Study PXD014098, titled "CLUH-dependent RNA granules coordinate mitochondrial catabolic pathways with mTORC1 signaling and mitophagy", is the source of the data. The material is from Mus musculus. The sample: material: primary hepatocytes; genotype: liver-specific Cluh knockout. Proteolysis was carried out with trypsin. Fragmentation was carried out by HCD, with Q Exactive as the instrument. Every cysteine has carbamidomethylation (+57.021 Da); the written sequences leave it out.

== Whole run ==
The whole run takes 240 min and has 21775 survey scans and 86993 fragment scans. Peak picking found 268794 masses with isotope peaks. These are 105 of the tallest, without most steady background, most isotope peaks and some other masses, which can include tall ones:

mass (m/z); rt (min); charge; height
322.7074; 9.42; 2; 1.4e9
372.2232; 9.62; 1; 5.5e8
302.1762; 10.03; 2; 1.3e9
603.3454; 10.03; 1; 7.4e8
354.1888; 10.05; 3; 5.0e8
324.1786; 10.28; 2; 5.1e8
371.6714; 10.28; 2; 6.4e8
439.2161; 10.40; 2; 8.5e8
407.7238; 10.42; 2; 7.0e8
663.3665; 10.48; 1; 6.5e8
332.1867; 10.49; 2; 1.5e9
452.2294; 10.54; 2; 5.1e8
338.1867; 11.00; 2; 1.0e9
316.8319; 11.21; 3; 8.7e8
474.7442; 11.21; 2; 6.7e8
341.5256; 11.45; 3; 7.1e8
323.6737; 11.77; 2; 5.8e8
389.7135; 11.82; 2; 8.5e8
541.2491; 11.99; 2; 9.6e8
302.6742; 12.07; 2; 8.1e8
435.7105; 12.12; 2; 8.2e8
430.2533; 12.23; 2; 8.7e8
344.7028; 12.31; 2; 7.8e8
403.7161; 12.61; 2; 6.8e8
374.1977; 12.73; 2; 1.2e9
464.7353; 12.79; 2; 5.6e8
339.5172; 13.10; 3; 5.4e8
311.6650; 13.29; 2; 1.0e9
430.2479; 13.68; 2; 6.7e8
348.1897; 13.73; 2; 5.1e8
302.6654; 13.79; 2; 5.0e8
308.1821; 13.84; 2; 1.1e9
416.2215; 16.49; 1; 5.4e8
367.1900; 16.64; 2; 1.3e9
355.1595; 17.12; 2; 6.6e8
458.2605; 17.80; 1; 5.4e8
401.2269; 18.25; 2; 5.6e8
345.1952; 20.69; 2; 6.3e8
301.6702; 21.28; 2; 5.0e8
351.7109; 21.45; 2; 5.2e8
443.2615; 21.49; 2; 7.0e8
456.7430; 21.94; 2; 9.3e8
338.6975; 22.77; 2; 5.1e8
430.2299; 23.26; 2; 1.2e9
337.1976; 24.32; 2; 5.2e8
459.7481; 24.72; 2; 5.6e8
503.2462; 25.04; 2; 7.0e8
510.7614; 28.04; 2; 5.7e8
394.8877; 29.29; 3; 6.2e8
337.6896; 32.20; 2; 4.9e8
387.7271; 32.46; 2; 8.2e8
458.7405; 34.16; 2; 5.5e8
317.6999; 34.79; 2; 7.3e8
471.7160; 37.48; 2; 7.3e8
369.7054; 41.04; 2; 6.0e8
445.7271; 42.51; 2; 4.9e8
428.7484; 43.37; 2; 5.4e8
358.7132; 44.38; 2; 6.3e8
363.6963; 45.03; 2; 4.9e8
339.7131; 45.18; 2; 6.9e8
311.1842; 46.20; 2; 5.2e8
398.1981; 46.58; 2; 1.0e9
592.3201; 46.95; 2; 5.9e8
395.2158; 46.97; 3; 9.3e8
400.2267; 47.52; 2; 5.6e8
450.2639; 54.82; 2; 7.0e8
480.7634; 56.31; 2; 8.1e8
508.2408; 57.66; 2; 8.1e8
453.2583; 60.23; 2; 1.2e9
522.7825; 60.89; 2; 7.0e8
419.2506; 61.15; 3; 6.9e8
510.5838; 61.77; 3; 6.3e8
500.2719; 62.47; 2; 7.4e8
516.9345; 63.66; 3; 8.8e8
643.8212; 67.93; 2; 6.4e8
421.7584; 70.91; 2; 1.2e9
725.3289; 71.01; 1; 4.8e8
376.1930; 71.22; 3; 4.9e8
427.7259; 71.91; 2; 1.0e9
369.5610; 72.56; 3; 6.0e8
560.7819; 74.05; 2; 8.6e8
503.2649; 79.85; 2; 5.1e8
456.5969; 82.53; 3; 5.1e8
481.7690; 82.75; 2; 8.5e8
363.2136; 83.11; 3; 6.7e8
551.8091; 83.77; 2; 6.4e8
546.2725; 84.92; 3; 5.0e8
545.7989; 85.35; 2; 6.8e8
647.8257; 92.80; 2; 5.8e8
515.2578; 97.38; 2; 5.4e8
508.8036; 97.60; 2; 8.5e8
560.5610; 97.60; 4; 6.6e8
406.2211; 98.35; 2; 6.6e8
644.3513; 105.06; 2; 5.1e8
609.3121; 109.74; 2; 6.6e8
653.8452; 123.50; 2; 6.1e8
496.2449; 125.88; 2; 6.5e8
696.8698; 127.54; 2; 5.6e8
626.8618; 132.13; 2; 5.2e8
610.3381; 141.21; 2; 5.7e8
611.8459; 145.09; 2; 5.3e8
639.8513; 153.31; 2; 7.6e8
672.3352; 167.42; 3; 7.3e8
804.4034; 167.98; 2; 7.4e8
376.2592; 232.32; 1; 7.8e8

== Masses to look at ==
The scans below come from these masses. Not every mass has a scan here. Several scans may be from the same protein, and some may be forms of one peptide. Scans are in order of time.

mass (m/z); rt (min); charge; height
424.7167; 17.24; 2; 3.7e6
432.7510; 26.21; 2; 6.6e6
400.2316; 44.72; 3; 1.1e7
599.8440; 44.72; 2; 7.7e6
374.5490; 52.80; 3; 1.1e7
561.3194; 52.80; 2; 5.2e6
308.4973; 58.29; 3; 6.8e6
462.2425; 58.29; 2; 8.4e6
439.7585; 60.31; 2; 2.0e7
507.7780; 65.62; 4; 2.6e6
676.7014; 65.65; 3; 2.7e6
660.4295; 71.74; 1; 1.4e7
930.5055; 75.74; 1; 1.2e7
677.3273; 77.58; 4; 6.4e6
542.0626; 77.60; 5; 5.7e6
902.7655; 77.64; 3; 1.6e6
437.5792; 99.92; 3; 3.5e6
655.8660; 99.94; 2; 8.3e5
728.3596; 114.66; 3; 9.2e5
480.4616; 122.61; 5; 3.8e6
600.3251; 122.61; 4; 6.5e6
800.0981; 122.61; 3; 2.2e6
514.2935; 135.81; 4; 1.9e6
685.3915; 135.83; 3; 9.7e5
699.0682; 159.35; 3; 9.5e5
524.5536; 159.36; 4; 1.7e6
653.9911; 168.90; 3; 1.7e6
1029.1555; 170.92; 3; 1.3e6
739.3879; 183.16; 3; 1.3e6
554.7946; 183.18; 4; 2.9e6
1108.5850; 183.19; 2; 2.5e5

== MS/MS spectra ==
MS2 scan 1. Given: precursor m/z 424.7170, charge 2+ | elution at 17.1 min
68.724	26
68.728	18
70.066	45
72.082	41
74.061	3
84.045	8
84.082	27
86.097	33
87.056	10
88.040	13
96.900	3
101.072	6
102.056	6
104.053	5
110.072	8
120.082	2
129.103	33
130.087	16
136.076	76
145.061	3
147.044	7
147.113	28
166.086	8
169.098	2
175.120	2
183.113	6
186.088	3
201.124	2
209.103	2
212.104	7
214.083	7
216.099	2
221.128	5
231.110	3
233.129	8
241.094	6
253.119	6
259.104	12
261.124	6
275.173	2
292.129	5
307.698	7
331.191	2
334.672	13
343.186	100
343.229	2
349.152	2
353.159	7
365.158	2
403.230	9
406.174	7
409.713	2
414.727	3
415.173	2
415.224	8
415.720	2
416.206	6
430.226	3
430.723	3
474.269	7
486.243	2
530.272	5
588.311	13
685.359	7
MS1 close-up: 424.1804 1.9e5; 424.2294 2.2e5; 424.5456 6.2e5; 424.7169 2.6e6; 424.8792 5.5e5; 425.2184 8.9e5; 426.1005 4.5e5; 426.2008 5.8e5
Proposed sequence: YPNAGAGAK
Conf.: 99%
Alternatives: none
Fragment ions:
P immonium: 70.066
K-NH3 immonium: 84.082
N immonium: 87.056
y1-H2O: 129.103
y1-NH3: 130.087
Y immonium: 136.076
y1: 147.113
int NA: 186.088
y2-NH3: 201.124
int PN: 212.104
a2: 233.129
b2: 261.124
y3: 275.173
y8-NH3++: 334.672
y8++: 343.186
y5: 403.230
prec-NH3++: 416.206
y6: 474.269
y7: 588.311
y8: 685.359

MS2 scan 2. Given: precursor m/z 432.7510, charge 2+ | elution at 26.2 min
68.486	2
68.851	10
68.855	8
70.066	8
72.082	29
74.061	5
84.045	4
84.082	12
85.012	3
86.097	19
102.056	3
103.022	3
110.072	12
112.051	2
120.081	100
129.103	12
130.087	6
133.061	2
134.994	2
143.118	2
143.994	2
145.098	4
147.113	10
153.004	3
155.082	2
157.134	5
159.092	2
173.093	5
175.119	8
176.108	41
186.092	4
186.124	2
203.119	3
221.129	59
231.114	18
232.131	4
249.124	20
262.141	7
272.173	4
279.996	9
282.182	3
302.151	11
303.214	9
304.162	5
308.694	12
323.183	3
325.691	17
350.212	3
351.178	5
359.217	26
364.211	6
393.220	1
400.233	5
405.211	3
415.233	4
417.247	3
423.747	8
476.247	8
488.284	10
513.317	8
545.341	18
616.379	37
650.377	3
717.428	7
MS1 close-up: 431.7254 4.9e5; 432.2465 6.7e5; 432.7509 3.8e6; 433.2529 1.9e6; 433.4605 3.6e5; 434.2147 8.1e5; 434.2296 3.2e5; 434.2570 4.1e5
Proposed sequence: FTAIERK
Conf.: 98%
Alternatives: none
Fragment ions:
T immonium: 74.061
E-H2O immonium: 84.045
K-NH3 immonium: 84.082
L/I immonium: 86.097
E immonium: 102.056
F immonium: 120.081
y1-H2O: 129.103
y1-NH3: 130.087
int TA-CO: 145.098
y1: 147.113
int TA-H2O: 155.082
int TA: 173.093
a2: 221.129
b2-H2O: 231.114
b2: 249.124
b3-H2O: 302.151
y2: 303.214
y5++: 308.694
y6-H2O++: 350.212
y6++: 359.217
b4-H2O: 415.233
prec-H2O++: 423.747
y4: 545.341
y5: 616.379
y6: 717.428

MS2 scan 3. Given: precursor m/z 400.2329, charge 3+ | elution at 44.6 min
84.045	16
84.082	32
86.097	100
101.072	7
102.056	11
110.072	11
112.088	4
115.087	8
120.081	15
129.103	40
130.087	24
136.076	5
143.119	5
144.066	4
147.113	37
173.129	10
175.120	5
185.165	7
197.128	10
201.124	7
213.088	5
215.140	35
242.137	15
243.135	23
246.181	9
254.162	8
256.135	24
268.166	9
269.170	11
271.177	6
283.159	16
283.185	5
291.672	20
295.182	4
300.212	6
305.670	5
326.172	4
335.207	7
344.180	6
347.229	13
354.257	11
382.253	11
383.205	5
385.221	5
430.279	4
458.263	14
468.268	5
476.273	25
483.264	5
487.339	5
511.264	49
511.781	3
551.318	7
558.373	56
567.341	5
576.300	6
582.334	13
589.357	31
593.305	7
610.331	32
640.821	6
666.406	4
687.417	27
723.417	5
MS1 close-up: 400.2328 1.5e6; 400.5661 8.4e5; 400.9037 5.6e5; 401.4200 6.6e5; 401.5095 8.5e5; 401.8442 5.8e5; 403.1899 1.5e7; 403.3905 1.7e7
Proposed sequence: PREQVLETVK
Conf.: 99%
Alternatives: none
Fragment ions:
E-H2O immonium: 84.045
K-NH3 immonium: 84.082
L/I immonium: 86.097
Q immonium: 101.072
E immonium: 102.056
R-NH3 immonium: 112.088
y1-H2O: 129.103
y1-NH3: 130.087
y1: 147.113
int TV-CO: 173.129
int TV: 201.124
int LE-CO: 215.140
int LE: 243.135
y2: 246.181
b2: 254.162
b4++: 256.135
y5++: 295.182
b5++: 305.670
int LET-H2O: 326.172
int LET: 344.180
y3: 347.229
b3: 383.205
y4-H2O: 458.263
y4: 476.273
b4: 511.264
y9++: 551.318
a5: 582.334
y5: 589.357
b5-NH3: 593.305
b5: 610.331
b6: 723.417

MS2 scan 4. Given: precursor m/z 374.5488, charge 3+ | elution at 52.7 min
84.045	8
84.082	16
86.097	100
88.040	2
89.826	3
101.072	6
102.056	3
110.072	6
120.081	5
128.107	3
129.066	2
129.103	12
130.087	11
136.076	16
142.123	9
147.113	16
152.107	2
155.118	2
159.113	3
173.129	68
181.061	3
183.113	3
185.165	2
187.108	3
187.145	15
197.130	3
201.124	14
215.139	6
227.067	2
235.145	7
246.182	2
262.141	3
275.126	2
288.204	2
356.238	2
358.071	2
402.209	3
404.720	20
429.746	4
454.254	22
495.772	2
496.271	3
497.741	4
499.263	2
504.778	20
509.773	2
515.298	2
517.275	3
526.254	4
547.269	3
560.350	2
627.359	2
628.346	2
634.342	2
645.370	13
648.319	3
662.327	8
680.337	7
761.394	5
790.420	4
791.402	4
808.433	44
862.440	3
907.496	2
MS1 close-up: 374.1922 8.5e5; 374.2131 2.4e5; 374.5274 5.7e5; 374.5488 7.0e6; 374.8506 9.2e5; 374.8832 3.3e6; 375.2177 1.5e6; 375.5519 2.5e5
Proposed sequence: ITVYNRLDK
Conf.: 99%
Alternatives: none
Fragment ions:
K-NH3 immonium: 84.082
L/I immonium: 86.097
D immonium: 88.040
y1-H2O: 129.103
y1-NH3: 130.087
Y immonium: 136.076
y1: 147.113
int TV-CO: 173.129
int TV-H2O: 183.113
a2: 187.145
b2-H2O: 197.130
int TV: 201.124
b2: 215.139
y2: 262.141
y6++: 404.720
y7++: 454.254
y8-H2O++: 495.772
y8-H2O++ 13C: 496.271
int NRLD: 499.263
y8++: 504.778
y5-H2O: 627.359
y5-NH3: 628.346
y5: 645.370
y6-H2O: 790.420
y6-NH3: 791.402
y6: 808.433
y7: 907.496

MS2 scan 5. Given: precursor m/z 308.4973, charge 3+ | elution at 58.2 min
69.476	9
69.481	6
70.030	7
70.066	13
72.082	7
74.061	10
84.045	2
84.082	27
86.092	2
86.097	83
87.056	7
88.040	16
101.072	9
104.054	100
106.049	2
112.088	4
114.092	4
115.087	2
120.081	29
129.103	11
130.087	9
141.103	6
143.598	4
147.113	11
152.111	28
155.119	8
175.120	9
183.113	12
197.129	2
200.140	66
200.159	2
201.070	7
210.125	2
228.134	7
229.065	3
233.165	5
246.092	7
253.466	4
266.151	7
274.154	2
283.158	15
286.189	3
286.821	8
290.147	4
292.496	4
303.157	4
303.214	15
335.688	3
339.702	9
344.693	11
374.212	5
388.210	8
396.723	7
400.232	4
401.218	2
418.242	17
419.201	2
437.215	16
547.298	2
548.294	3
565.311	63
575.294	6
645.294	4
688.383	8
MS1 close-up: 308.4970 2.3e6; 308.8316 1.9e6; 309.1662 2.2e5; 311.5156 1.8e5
Proposed sequence: MNIFDRK
Conf.: 99%
Alternatives: none
Fragment ions:
y1++: 74.061
K-NH3 immonium: 84.082
L/I immonium: 86.097
N immonium: 87.056
D immonium: 88.040
M immonium: 104.054
R-NH3 immonium: 112.088
F immonium: 120.081
y1-H2O: 129.103
y1-NH3: 130.087
y2-NH3++: 143.598
y1: 147.113
y2++: 152.111
int NI-CO: 200.140
int NI: 228.134
b2-NH3: 229.065
b2: 246.092
y4-H2O++: 274.154
y4++: 283.158
y2-NH3: 286.189
y2: 303.214
y5++: 339.702
y6-NH3++: 388.210
y6++: 396.723
y3-H2O: 400.232
y3-NH3: 401.218
y3: 418.242
y4-H2O: 547.298
y4: 565.311

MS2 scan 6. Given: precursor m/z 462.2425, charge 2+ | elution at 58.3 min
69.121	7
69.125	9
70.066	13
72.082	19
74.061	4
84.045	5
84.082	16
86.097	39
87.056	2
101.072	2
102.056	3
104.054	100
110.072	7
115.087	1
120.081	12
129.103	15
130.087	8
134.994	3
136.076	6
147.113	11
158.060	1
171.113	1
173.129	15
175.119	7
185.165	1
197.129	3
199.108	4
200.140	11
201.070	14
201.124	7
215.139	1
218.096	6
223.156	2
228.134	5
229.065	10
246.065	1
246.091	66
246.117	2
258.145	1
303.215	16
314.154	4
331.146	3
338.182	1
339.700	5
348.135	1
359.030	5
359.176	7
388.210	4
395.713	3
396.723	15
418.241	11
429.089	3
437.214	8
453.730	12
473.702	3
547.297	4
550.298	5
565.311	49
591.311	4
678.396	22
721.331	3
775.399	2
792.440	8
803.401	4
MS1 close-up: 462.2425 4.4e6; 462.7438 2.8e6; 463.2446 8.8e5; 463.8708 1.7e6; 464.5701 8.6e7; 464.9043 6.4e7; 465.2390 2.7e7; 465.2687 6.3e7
Same neutral mass as scan 5, in a different charge state and at about the same time. Recurring here: that scan's b2, y1, y2, y3, y4, y5++ and y6++.
Proposed sequence: MNIFDRK
Conf.: 99%
Alternatives: none
Fragment ions:
K-NH3 immonium: 84.082
L/I immonium: 86.097
N immonium: 87.056
M immonium: 104.054
F immonium: 120.081
y1-H2O: 129.103
y1-NH3: 130.087
y1: 147.113
int NI-CO: 200.140
a2: 218.096
int NI: 228.134
b2-NH3: 229.065
b2: 246.091
y2: 303.215
y5++: 339.700
b3: 359.176
y6-NH3++: 388.210
y6++: 396.723
y3: 418.241
prec-NH3++: 453.730
y4-H2O: 547.297
y4: 565.311
y5: 678.396
y6: 792.440

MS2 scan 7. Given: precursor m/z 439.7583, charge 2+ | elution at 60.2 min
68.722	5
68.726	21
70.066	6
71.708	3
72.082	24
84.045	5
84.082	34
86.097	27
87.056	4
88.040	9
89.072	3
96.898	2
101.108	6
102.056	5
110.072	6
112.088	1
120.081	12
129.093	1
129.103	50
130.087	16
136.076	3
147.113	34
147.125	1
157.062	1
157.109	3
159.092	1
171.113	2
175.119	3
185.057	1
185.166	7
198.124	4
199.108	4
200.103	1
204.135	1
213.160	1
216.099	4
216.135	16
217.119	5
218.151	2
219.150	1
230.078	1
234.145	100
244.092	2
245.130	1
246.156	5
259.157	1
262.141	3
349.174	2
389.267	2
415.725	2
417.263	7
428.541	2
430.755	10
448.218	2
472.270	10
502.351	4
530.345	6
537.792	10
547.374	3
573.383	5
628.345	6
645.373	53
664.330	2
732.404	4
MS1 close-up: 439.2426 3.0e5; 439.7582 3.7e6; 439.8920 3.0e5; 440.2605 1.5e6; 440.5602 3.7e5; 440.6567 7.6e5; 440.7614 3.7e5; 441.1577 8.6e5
Proposed sequence: RFLLDSK
Conf.: 90%
Alternatives: none
Fragment ions:
K-NH3 immonium: 84.082
L/I immonium: 86.097
D immonium: 88.040
K immonium: 101.108
R-NH3 immonium: 112.088
F immonium: 120.081
y1-H2O: 129.103
y1-NH3: 130.087
y1: 147.113
y2-H2O: 216.135
y2-NH3: 217.119
y2: 234.145
y3: 349.174
a3: 389.267
b3: 417.263
prec-H2O++: 430.755
a4: 502.351
b4: 530.345
b5-NH3: 628.345
b5: 645.373
b6: 732.404

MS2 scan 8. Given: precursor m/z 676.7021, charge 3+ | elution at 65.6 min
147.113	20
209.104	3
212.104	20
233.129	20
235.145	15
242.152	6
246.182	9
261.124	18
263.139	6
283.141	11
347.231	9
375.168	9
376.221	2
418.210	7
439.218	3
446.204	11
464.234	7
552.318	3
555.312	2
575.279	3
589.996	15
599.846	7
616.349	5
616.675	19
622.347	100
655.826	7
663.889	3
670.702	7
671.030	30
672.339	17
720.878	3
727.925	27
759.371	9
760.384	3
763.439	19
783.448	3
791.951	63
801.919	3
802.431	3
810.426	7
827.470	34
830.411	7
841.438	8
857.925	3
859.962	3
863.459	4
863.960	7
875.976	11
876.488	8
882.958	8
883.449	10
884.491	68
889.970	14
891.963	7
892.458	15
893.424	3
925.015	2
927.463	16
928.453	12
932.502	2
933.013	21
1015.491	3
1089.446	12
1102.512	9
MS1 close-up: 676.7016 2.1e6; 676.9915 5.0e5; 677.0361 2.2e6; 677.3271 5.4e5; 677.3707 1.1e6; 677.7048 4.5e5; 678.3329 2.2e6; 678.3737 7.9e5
Compared with scan 3, the neutral mass is about 829.41 Da heavier. The peaks in common include scan 3's y1, y2 and y3.
Proposed sequence: YPNAGAGAKPREQVLETVK
Conf.: 99%
Alternatives: none
Fragment ions:
y1: 147.113
int PN: 212.104
a2: 233.129
y2: 246.182
b2: 261.124
int PNA: 283.141
y3: 347.231
b3: 375.168
a4: 418.210
b4: 446.204
b10++: 464.234
y17+++: 589.996
y10++: 599.846
y18+++: 622.347
y11++: 663.889
prec-H2O+++: 670.702
prec-NH3+++: 671.030
y13++: 727.925
y14++: 763.439
y15++: 791.951
y16++: 827.470
b9: 830.411
b16++: 841.438
y17-NH3++: 875.976
b17-H2O++: 882.958
b17-NH3++: 883.449
y17++: 884.491
b17++: 891.963
b10: 927.463
y18++: 933.013

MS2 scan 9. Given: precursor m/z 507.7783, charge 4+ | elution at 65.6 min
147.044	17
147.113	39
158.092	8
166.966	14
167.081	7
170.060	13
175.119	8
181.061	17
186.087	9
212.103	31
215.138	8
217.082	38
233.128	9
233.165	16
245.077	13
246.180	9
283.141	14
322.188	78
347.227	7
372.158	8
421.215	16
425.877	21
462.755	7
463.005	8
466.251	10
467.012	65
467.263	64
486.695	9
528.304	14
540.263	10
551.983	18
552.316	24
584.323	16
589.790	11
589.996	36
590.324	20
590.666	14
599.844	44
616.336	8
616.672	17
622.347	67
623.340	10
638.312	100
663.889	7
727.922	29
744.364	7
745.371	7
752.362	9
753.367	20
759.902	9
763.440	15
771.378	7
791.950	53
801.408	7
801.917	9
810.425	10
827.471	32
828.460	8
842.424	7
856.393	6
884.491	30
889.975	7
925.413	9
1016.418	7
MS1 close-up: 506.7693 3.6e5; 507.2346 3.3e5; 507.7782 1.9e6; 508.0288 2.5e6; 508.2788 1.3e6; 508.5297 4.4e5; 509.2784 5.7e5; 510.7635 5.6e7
Same neutral mass as scan 8, at another charge and at about the same time. Shared peaks include that scan's y11++, y13++, y14++, y15++, y16++, y17++, y17+++ and y18+++.
Proposed sequence: YPNAGAGAKPREQVLETVK
Conf.: 99%
Alternatives: none
Fragment ions:
y1: 147.113
int GAG: 186.087
a2: 233.128
y2: 246.180
int PNA: 283.141
y3: 347.227
y18++++: 467.012
y18++++ 13C: 467.263
y15+++: 528.304
y16+++: 551.983
y16+++ 13C: 552.316
y17+++: 589.996
y10++: 599.844
y18+++: 622.347
y11++: 663.889
y13++: 727.922
y14++: 763.440
y15++: 791.950
y16++: 827.471
y17++: 884.491

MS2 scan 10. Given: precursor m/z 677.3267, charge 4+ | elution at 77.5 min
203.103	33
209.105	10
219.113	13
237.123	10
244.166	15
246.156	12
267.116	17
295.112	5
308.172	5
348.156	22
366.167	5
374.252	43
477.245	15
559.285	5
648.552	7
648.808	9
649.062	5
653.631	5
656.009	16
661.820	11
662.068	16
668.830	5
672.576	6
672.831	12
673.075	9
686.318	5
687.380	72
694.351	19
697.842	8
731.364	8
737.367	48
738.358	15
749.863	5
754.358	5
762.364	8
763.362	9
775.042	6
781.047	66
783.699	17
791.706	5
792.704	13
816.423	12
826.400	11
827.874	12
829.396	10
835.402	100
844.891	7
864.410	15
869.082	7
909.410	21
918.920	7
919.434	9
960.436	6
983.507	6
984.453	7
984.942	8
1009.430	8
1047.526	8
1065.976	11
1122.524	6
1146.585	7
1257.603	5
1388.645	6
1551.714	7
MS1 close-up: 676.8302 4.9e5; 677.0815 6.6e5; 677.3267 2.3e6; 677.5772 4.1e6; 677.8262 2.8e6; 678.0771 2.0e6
Proposed sequence: TTYMEDGQIRSIAATDHEPTDARK
Conf.: 90%
Alternatives: none
Fragment ions:
b2: 203.103
int YM-CO: 267.116
int YM: 295.112
b3-H2O: 348.156
b3: 366.167
y3: 374.252
y8++: 477.245
y18+++: 656.009
prec-H2O++++: 672.831
prec-NH3++++: 673.075
y6: 687.380
y19+++: 694.351
y20+++: 737.367
y21+++: 781.047
y7: 816.423
y22+++: 835.402
y23+++: 869.082
y18++: 983.507

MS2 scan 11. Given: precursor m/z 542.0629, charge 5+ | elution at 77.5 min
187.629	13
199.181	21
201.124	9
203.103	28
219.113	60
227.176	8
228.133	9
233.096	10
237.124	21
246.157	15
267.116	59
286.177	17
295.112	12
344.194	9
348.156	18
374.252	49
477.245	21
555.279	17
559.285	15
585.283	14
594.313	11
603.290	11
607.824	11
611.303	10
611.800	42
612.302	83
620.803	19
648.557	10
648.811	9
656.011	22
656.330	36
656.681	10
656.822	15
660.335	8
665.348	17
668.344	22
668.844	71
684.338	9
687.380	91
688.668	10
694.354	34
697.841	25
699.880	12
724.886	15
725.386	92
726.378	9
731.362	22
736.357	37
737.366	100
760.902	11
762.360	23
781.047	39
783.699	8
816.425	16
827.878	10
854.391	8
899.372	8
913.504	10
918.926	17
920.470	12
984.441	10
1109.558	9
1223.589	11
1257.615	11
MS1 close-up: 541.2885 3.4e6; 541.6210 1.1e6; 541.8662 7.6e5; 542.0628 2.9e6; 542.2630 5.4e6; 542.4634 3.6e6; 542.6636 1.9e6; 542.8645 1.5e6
The same neutral mass as scan 10, in a different charge state and at about the same time. Shared peaks include that scan's y3, y6, y7, y8++, y18+++, y19+++, y20+++ and y21+++.
Proposed sequence: TTYMEDGQIRSIAATDHEPTDARK
Conf.: 99%
Alternatives: none
Fragment ions:
y3++: 187.629
b2: 203.103
y6++: 344.194
b3-H2O: 348.156
y3: 374.252
y8++: 477.245
y10++: 585.283
y16+++: 594.313
y11-H2O++: 611.800
y11++: 620.803
y18+++: 656.011
y6: 687.380
y19+++: 694.354
y20+++: 737.366
y21+++: 781.047
y7: 816.425

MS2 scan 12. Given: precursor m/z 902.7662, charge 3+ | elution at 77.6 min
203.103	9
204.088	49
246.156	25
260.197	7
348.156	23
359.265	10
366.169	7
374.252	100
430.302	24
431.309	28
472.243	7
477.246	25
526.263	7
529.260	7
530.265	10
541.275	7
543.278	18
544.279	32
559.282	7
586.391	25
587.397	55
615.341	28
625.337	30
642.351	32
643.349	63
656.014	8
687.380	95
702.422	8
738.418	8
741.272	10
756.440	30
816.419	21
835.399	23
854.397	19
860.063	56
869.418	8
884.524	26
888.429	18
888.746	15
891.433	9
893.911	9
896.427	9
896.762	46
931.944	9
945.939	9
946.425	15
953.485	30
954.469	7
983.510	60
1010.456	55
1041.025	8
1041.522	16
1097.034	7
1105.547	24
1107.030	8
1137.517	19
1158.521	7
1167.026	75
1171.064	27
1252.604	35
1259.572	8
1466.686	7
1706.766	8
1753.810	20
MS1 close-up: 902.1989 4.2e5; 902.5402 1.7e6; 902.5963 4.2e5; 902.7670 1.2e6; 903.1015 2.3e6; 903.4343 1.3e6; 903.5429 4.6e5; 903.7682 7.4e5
Same neutral mass as scan 10, in a different charge state and at about the same time. Shared peaks include scan 10's b2, b3, y3, y6, y7, y8++, y18++ and y22+++.
Proposed sequence: TTYMEDGQIRSIAATDHEPTDARK
Conf.: 90%
Alternatives: none
Fragment ions:
b2: 203.103
b3-H2O: 348.156
b3: 366.169
y3: 374.252
y8++: 477.246
int PTDAR: 541.275
y6: 687.380
b6: 741.272
y7: 816.419
y22+++: 835.399
prec-H2O+++: 896.762
b17++: 945.939
y8: 953.485
y18++: 983.510
b18++: 1010.456
y19++: 1041.025
y19++ 13C: 1041.522
y20-NH3++: 1097.034
y20++: 1105.547
b21-NH3++: 1158.521
b21++: 1167.026
y21++: 1171.064
y22++: 1252.604
b13: 1466.686
b16: 1753.810

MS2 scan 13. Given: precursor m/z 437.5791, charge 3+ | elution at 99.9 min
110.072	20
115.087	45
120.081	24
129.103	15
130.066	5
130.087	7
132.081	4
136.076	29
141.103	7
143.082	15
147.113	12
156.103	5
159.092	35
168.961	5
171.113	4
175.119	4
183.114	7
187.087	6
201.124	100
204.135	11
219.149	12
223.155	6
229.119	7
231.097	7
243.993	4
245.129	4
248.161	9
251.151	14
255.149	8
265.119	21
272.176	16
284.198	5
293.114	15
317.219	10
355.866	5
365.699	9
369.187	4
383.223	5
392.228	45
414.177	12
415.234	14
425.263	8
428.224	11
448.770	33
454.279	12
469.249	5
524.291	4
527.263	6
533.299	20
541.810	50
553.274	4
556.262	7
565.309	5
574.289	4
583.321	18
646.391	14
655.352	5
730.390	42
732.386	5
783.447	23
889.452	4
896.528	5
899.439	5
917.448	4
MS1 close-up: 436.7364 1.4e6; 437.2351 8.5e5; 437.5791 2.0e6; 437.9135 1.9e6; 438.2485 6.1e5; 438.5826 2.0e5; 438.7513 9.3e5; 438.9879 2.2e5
Proposed sequence: DLWLHIRETK
Conf.: 99%
Alternatives: none
Fragment ions:
H immonium: 110.072
y1-H2O: 129.103
y1-NH3: 130.087
y1: 147.113
W immonium: 159.092
a2: 201.124
int LH-CO: 223.155
b2: 229.119
int ET: 231.097
y2: 248.161
int LH: 251.151
y6-H2O++: 383.223
y6++: 392.228
y7++: 448.770
y4: 533.299
y8++: 541.810
y5: 646.391
y6: 783.447
y7: 896.528

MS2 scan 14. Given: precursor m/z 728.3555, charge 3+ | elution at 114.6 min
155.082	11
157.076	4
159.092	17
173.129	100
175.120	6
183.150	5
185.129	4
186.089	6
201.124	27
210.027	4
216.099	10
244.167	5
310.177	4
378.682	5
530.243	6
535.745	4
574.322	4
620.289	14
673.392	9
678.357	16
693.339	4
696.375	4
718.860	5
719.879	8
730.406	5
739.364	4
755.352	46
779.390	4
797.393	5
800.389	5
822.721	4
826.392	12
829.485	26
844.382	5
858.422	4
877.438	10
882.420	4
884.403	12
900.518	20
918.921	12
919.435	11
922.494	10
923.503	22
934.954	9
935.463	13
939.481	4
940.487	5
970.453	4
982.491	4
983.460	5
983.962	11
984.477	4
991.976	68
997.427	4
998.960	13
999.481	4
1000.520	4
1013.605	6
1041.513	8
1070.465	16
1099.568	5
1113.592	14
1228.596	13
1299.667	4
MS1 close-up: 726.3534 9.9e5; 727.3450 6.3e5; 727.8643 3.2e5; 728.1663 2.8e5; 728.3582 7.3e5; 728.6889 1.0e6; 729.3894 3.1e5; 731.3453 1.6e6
Proposed sequence: TVNDELRATIWEPQHMDK
Conf.: 99%
Alternatives: none
Fragment ions:
W immonium: 159.092
a2: 173.129
b2: 201.124
y4: 530.243
y8++: 535.745
y6: 755.352
y14++: 877.438
b8-NH3: 882.420
y7: 884.403
y15++: 934.954
y15++ 13C: 935.463
b9-H2O: 982.491
y16++: 991.976
b9: 1000.520
y17++: 1041.513
y8: 1070.465
b10: 1113.592
b11: 1299.667

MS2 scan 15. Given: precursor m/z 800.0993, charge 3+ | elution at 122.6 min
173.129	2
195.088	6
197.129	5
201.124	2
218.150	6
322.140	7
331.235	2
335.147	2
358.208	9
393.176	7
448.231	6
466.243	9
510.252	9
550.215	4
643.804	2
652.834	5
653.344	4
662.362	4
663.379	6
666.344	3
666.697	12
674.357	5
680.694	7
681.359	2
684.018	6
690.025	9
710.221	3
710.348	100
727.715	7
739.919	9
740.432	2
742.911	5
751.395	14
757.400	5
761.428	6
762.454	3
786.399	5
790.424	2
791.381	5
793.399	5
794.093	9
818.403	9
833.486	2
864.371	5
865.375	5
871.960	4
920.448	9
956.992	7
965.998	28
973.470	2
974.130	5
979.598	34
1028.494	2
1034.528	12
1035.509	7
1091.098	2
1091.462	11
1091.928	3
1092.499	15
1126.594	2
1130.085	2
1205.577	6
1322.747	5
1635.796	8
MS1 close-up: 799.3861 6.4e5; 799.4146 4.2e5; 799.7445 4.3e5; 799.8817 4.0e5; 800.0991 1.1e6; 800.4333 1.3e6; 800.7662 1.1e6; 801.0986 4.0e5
Proposed sequence: ALTDYRAELRDDPIISTHLAK
Conf.: 90%
Alternatives: none
Fragment ions:
y2-NH3: 201.124
y2: 218.150
y3: 331.235
b11++: 652.834
b12++: 710.348
y13++: 739.919
prec-H2O+++: 794.093
b15++: 871.960
b8: 920.448
b17-H2O++: 956.992
b17++: 965.998
y9: 979.598
b18++: 1034.528
b20++: 1126.594

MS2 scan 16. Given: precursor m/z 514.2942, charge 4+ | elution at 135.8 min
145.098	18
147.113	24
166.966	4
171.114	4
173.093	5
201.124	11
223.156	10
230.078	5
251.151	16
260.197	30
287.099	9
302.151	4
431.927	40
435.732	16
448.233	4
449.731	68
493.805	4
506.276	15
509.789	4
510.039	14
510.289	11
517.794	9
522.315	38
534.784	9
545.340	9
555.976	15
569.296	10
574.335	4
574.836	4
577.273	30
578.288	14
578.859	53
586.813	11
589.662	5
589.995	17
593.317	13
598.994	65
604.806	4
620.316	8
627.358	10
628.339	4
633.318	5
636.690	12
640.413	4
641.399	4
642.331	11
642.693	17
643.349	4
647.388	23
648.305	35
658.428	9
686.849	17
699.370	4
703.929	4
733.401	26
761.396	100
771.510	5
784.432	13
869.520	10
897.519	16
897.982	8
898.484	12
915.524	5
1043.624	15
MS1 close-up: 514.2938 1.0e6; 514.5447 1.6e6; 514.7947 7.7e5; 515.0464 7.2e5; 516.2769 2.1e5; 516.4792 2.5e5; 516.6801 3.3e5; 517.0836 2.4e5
Proposed sequence: RYQEALHLGSQLLRELK
Conf.: 99%
Alternatives: none
Fragment ions:
y1: 147.113
int LG: 171.114
int LH-CO: 223.156
int LH: 251.151
y2: 260.197
y11+++: 431.927
b3: 448.233
b7++: 449.731
y8++: 493.805
b8++: 506.276
prec-H2O++++: 509.789
prec-NH3++++: 510.039
prec-NH3++++ 13C: 510.289
y9++: 522.315
b9++: 534.784
y4: 545.340
b14+++: 555.976
b10-H2O++: 569.296
b4: 577.273
y10++: 578.859
b15+++: 598.994
a5: 620.316
b11-H2O++: 633.318
b16+++: 636.690
y5-H2O: 640.413
y5-NH3: 641.399
b11++: 642.331
y11++: 647.388
b5: 648.305
y5: 658.428
y12++: 703.929
a6: 733.401
b6: 761.396
y6: 771.510
b15++: 897.982
b15++ 13C: 898.484
y9: 1043.624

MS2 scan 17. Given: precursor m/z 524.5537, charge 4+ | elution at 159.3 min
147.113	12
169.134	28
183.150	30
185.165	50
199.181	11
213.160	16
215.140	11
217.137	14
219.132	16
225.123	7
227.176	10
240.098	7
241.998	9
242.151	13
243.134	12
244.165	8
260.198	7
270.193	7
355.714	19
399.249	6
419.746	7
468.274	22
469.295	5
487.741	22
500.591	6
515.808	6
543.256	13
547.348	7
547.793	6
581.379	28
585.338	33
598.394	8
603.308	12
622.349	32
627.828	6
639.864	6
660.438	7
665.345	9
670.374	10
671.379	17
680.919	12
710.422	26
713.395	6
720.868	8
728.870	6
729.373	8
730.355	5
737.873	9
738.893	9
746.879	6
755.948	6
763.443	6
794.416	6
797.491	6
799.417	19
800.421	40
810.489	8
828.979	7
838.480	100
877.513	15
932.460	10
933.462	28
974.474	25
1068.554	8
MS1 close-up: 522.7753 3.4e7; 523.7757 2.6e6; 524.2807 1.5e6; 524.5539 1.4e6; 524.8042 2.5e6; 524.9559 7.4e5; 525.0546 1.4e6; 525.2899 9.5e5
Proposed sequence: VIEPFSRVQIEHISSLIK
Conf.: 99%
Alternatives: none
Fragment ions:
y1: 147.113
a2: 185.165
b2: 213.160
y2: 260.198
y7++: 399.249
y5: 547.348
b10++: 585.338
y6: 660.438
y7: 797.491
y14++: 828.979
y15++: 877.513

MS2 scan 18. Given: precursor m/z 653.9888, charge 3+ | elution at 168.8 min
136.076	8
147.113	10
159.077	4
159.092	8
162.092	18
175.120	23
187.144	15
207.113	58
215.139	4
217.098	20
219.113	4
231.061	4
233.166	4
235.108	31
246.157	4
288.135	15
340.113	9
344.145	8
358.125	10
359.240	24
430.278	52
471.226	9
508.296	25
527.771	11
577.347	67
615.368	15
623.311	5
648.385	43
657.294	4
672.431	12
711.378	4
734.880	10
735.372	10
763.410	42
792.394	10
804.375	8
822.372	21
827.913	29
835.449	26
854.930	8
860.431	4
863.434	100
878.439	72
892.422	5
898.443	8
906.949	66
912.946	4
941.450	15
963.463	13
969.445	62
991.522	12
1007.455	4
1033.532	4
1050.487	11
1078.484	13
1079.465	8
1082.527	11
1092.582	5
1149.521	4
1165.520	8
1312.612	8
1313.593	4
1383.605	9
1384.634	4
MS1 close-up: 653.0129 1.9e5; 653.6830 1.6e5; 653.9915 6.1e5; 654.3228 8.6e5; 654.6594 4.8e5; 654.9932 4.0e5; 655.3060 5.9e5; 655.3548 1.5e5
Proposed sequence: FSAADRSSFIDDAFALAR
Conf.: 99%
Alternatives: none
Fragment ions:
int SA: 159.077
y1: 175.120
a2: 207.113
b2-H2O: 217.098
int AF: 219.113
int DD: 231.061
b2: 235.108
y2: 246.157
b3-H2O: 288.135
int IDD: 344.145
y3: 359.240
y4: 430.278
y5: 577.347
y6: 648.385
y13++: 734.880
y7: 763.410
y14++: 792.394
b8: 822.372
y15++: 827.913
y8-H2O: 860.431
y16++: 863.434
y8: 878.439
y17-NH3++: 898.443
y17++: 906.949
a9: 941.450
b9: 969.445
y9: 991.522
b10: 1082.527

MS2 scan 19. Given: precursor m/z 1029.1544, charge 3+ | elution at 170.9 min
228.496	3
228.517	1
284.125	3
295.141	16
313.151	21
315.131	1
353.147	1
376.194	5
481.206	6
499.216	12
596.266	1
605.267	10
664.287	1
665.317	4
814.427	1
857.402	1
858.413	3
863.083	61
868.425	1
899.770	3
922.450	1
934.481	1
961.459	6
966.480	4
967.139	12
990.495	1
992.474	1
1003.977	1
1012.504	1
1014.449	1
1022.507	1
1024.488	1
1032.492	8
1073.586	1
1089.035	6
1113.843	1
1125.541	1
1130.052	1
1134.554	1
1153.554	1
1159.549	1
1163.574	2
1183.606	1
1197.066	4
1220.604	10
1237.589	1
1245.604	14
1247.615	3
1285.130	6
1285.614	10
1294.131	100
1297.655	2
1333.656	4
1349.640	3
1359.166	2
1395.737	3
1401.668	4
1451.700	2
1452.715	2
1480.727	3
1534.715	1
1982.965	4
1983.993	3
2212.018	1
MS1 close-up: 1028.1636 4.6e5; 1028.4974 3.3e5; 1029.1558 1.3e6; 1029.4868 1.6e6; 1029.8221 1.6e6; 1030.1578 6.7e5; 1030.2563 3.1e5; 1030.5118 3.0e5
Proposed sequence: ADPSQPPSELGYTWNIPVRWADNDNSR
Conf.: 90%
Alternatives: none
Fragment ions:
b3: 284.125
int PSQ-H2O: 295.141
int PSQ: 313.151
b4-H2O: 353.147
y3: 376.194
b5-H2O: 481.206
b5: 499.216
b6: 596.266
y5: 605.267
y11++: 665.317
y15++: 922.450
y25+++: 967.139
y16++: 1003.977
y17++: 1032.492
y18++: 1089.035
y19++: 1153.554
y20++: 1197.066
y21++: 1245.604
y22-H2O++: 1285.130
y22-NH3++: 1285.614
y22++: 1294.131
y23-NH3++: 1349.640
y24++: 1401.668

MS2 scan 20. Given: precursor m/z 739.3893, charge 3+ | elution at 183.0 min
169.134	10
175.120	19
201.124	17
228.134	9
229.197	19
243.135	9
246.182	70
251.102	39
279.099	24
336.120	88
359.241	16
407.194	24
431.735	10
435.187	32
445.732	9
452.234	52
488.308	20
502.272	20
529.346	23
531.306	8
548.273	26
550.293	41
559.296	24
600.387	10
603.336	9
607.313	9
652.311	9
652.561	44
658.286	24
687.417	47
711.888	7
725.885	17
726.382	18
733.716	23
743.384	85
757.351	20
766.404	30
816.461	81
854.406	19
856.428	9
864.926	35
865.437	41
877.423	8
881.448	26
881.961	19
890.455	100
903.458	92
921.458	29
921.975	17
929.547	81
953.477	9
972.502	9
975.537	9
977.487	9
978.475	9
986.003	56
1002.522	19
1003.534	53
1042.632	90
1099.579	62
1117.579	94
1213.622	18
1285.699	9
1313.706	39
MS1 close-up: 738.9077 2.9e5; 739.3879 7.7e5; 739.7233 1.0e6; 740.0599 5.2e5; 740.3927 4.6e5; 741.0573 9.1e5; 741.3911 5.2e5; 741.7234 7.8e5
Proposed sequence: NFRLPDFINPVHYDLEVK
Conf.: 99%
Alternatives: none
Fragment ions:
int IN: 228.134
int LE: 243.135
y2: 246.182
b7++: 445.732
y7++: 452.234
y4: 488.308
b8++: 502.272
b4: 531.306
y9++: 550.293
b9++: 559.296
y5: 603.336
y10++: 607.313
b12++: 725.885
b12++ 13C: 726.382
prec-NH3+++: 733.716
b6: 743.384
y6: 766.404
b14-NH3++: 856.428
b14++: 864.926
b7: 890.455
y7: 903.458
b15++: 921.458
a8: 975.537
b16-NH3++: 977.487
b16++: 986.003
y8: 1002.522
b8: 1003.534
y9: 1099.579
b9: 1117.579
y10: 1213.622
a11: 1285.699
b11: 1313.706
Likely interfering peptide: DYGVLLESAGIALR, 2+, precursor 738.91. Ions: y1 175.120, b2 279.099, b3 336.120, y3 359.241, b4 435.187, y5 529.346, b5 548.273, y6 600.387, y7 687.417, y8 816.461, y9 929.547, y10 1042.632

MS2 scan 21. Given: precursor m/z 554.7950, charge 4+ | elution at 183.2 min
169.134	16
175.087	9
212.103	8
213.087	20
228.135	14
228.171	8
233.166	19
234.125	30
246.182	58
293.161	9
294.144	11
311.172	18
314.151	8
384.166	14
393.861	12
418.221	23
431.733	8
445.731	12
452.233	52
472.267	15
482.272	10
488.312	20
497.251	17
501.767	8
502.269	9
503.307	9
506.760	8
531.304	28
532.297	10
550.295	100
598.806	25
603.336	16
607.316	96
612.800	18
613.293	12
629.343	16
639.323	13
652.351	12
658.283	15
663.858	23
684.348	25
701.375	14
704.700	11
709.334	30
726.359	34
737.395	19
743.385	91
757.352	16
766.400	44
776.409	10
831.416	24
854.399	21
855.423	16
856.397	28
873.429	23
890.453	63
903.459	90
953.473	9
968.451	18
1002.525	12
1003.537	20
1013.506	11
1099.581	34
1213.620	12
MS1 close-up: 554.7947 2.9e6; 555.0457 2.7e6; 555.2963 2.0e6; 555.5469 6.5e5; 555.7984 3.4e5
The same neutral mass as scan 20, at another charge and at about the same time. Recurring here: that scan's y6, y7, y7++, y8, y9, y9++, y10 and y10++.
Proposed sequence: NFRLPDFINPVHYDLEVK
Conf.: 99%
Alternatives: none
Fragment ions:
int NP: 212.103
int PD: 213.087
int IN: 228.135
y2-H2O: 228.171
a2: 234.125
y2: 246.182
int NPV: 311.172
b3: 418.221
b7++: 445.731
y7++: 452.233
int RLPD: 482.272
y4: 488.312
int PVHY: 497.251
y8++: 501.767
b8++: 502.269
a4: 503.307
b4: 531.304
y9++: 550.295
y5: 603.336
y10++: 607.316
y16+++: 652.351
y11++: 663.858
y17+++: 701.375
b6-NH3: 726.359
y12++: 737.395
b6: 743.385
y6: 766.400
b7-NH3: 873.429
b7: 890.453
y7: 903.459
y8: 1002.525
b8: 1003.537
y9: 1099.581
y10: 1213.620

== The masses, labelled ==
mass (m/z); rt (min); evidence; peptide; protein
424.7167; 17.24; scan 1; YPNAGAGAK; Enpep
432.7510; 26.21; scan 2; FTAIERK; Enpep
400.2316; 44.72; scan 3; PREQVLETVK; Enpep
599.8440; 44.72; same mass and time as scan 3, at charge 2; PREQVLETVK; Enpep
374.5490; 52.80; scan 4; ITVYNRLDK; Enpep
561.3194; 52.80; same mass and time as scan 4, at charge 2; ITVYNRLDK; Enpep
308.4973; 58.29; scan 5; MNIFDRK; Tmbim6
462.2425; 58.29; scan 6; MNIFDRK; Tmbim6
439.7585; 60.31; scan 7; RFLLDSK; Enpep
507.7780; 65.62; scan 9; YPNAGAGAKPREQVLETVK; Enpep
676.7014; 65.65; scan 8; YPNAGAGAKPREQVLETVK; Enpep
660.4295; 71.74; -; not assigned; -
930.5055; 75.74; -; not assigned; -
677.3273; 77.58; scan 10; TTYMEDGQIRSIAATDHEPTDARK; Enpep
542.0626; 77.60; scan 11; TTYMEDGQIRSIAATDHEPTDARK; Enpep
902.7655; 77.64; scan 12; TTYMEDGQIRSIAATDHEPTDARK; Enpep
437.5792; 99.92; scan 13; DLWLHIRETK; Enpep
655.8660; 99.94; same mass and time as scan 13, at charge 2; DLWLHIRETK; Enpep
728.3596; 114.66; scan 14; TVNDELRATIWEPQHMDK; Efr3a
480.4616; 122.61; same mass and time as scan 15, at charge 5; ALTDYRAELRDDPIISTHLAK; Psmd11
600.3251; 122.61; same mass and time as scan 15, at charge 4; ALTDYRAELRDDPIISTHLAK; Psmd11
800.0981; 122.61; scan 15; ALTDYRAELRDDPIISTHLAK; Psmd11
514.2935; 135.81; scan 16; RYQEALHLGSQLLRELK; Psmd11
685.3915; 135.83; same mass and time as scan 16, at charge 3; RYQEALHLGSQLLRELK; Psmd11
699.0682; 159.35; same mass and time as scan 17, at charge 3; VIEPFSRVQIEHISSLIK; Psmd11
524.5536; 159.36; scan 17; VIEPFSRVQIEHISSLIK; Psmd11
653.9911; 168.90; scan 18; FSAADRSSFIDDAFALAR; Enpep
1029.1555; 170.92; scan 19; ADPSQPPSELGYTWNIPVRWADNDNSR; Enpep
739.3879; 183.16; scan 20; NFRLPDFINPVHYDLEVK; Enpep
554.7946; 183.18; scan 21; NFRLPDFINPVHYDLEVK; Enpep
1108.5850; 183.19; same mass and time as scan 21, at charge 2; NFRLPDFINPVHYDLEVK; Enpep

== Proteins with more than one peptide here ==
- Scans 1, 2, 3, 4, 7, 8, 9, 10, 11, 12, 13, 18, 19, 20 and 21: 11 peptides of Glutamyl aminopeptidase (Enpep, P16406). These scans cover residues 82-99, 123-132, 198-221, 286-292, 551-593, 641-658 and 906-924 of its 945 residues.
- Scans 15, 16 and 17: 3 peptides of 26S proteasome non-ATPase regulatory subunit 11 (Psmd11, Q8BG32). These scans cover residues 142-158, 305-325 and 338-355 of its 422 residues.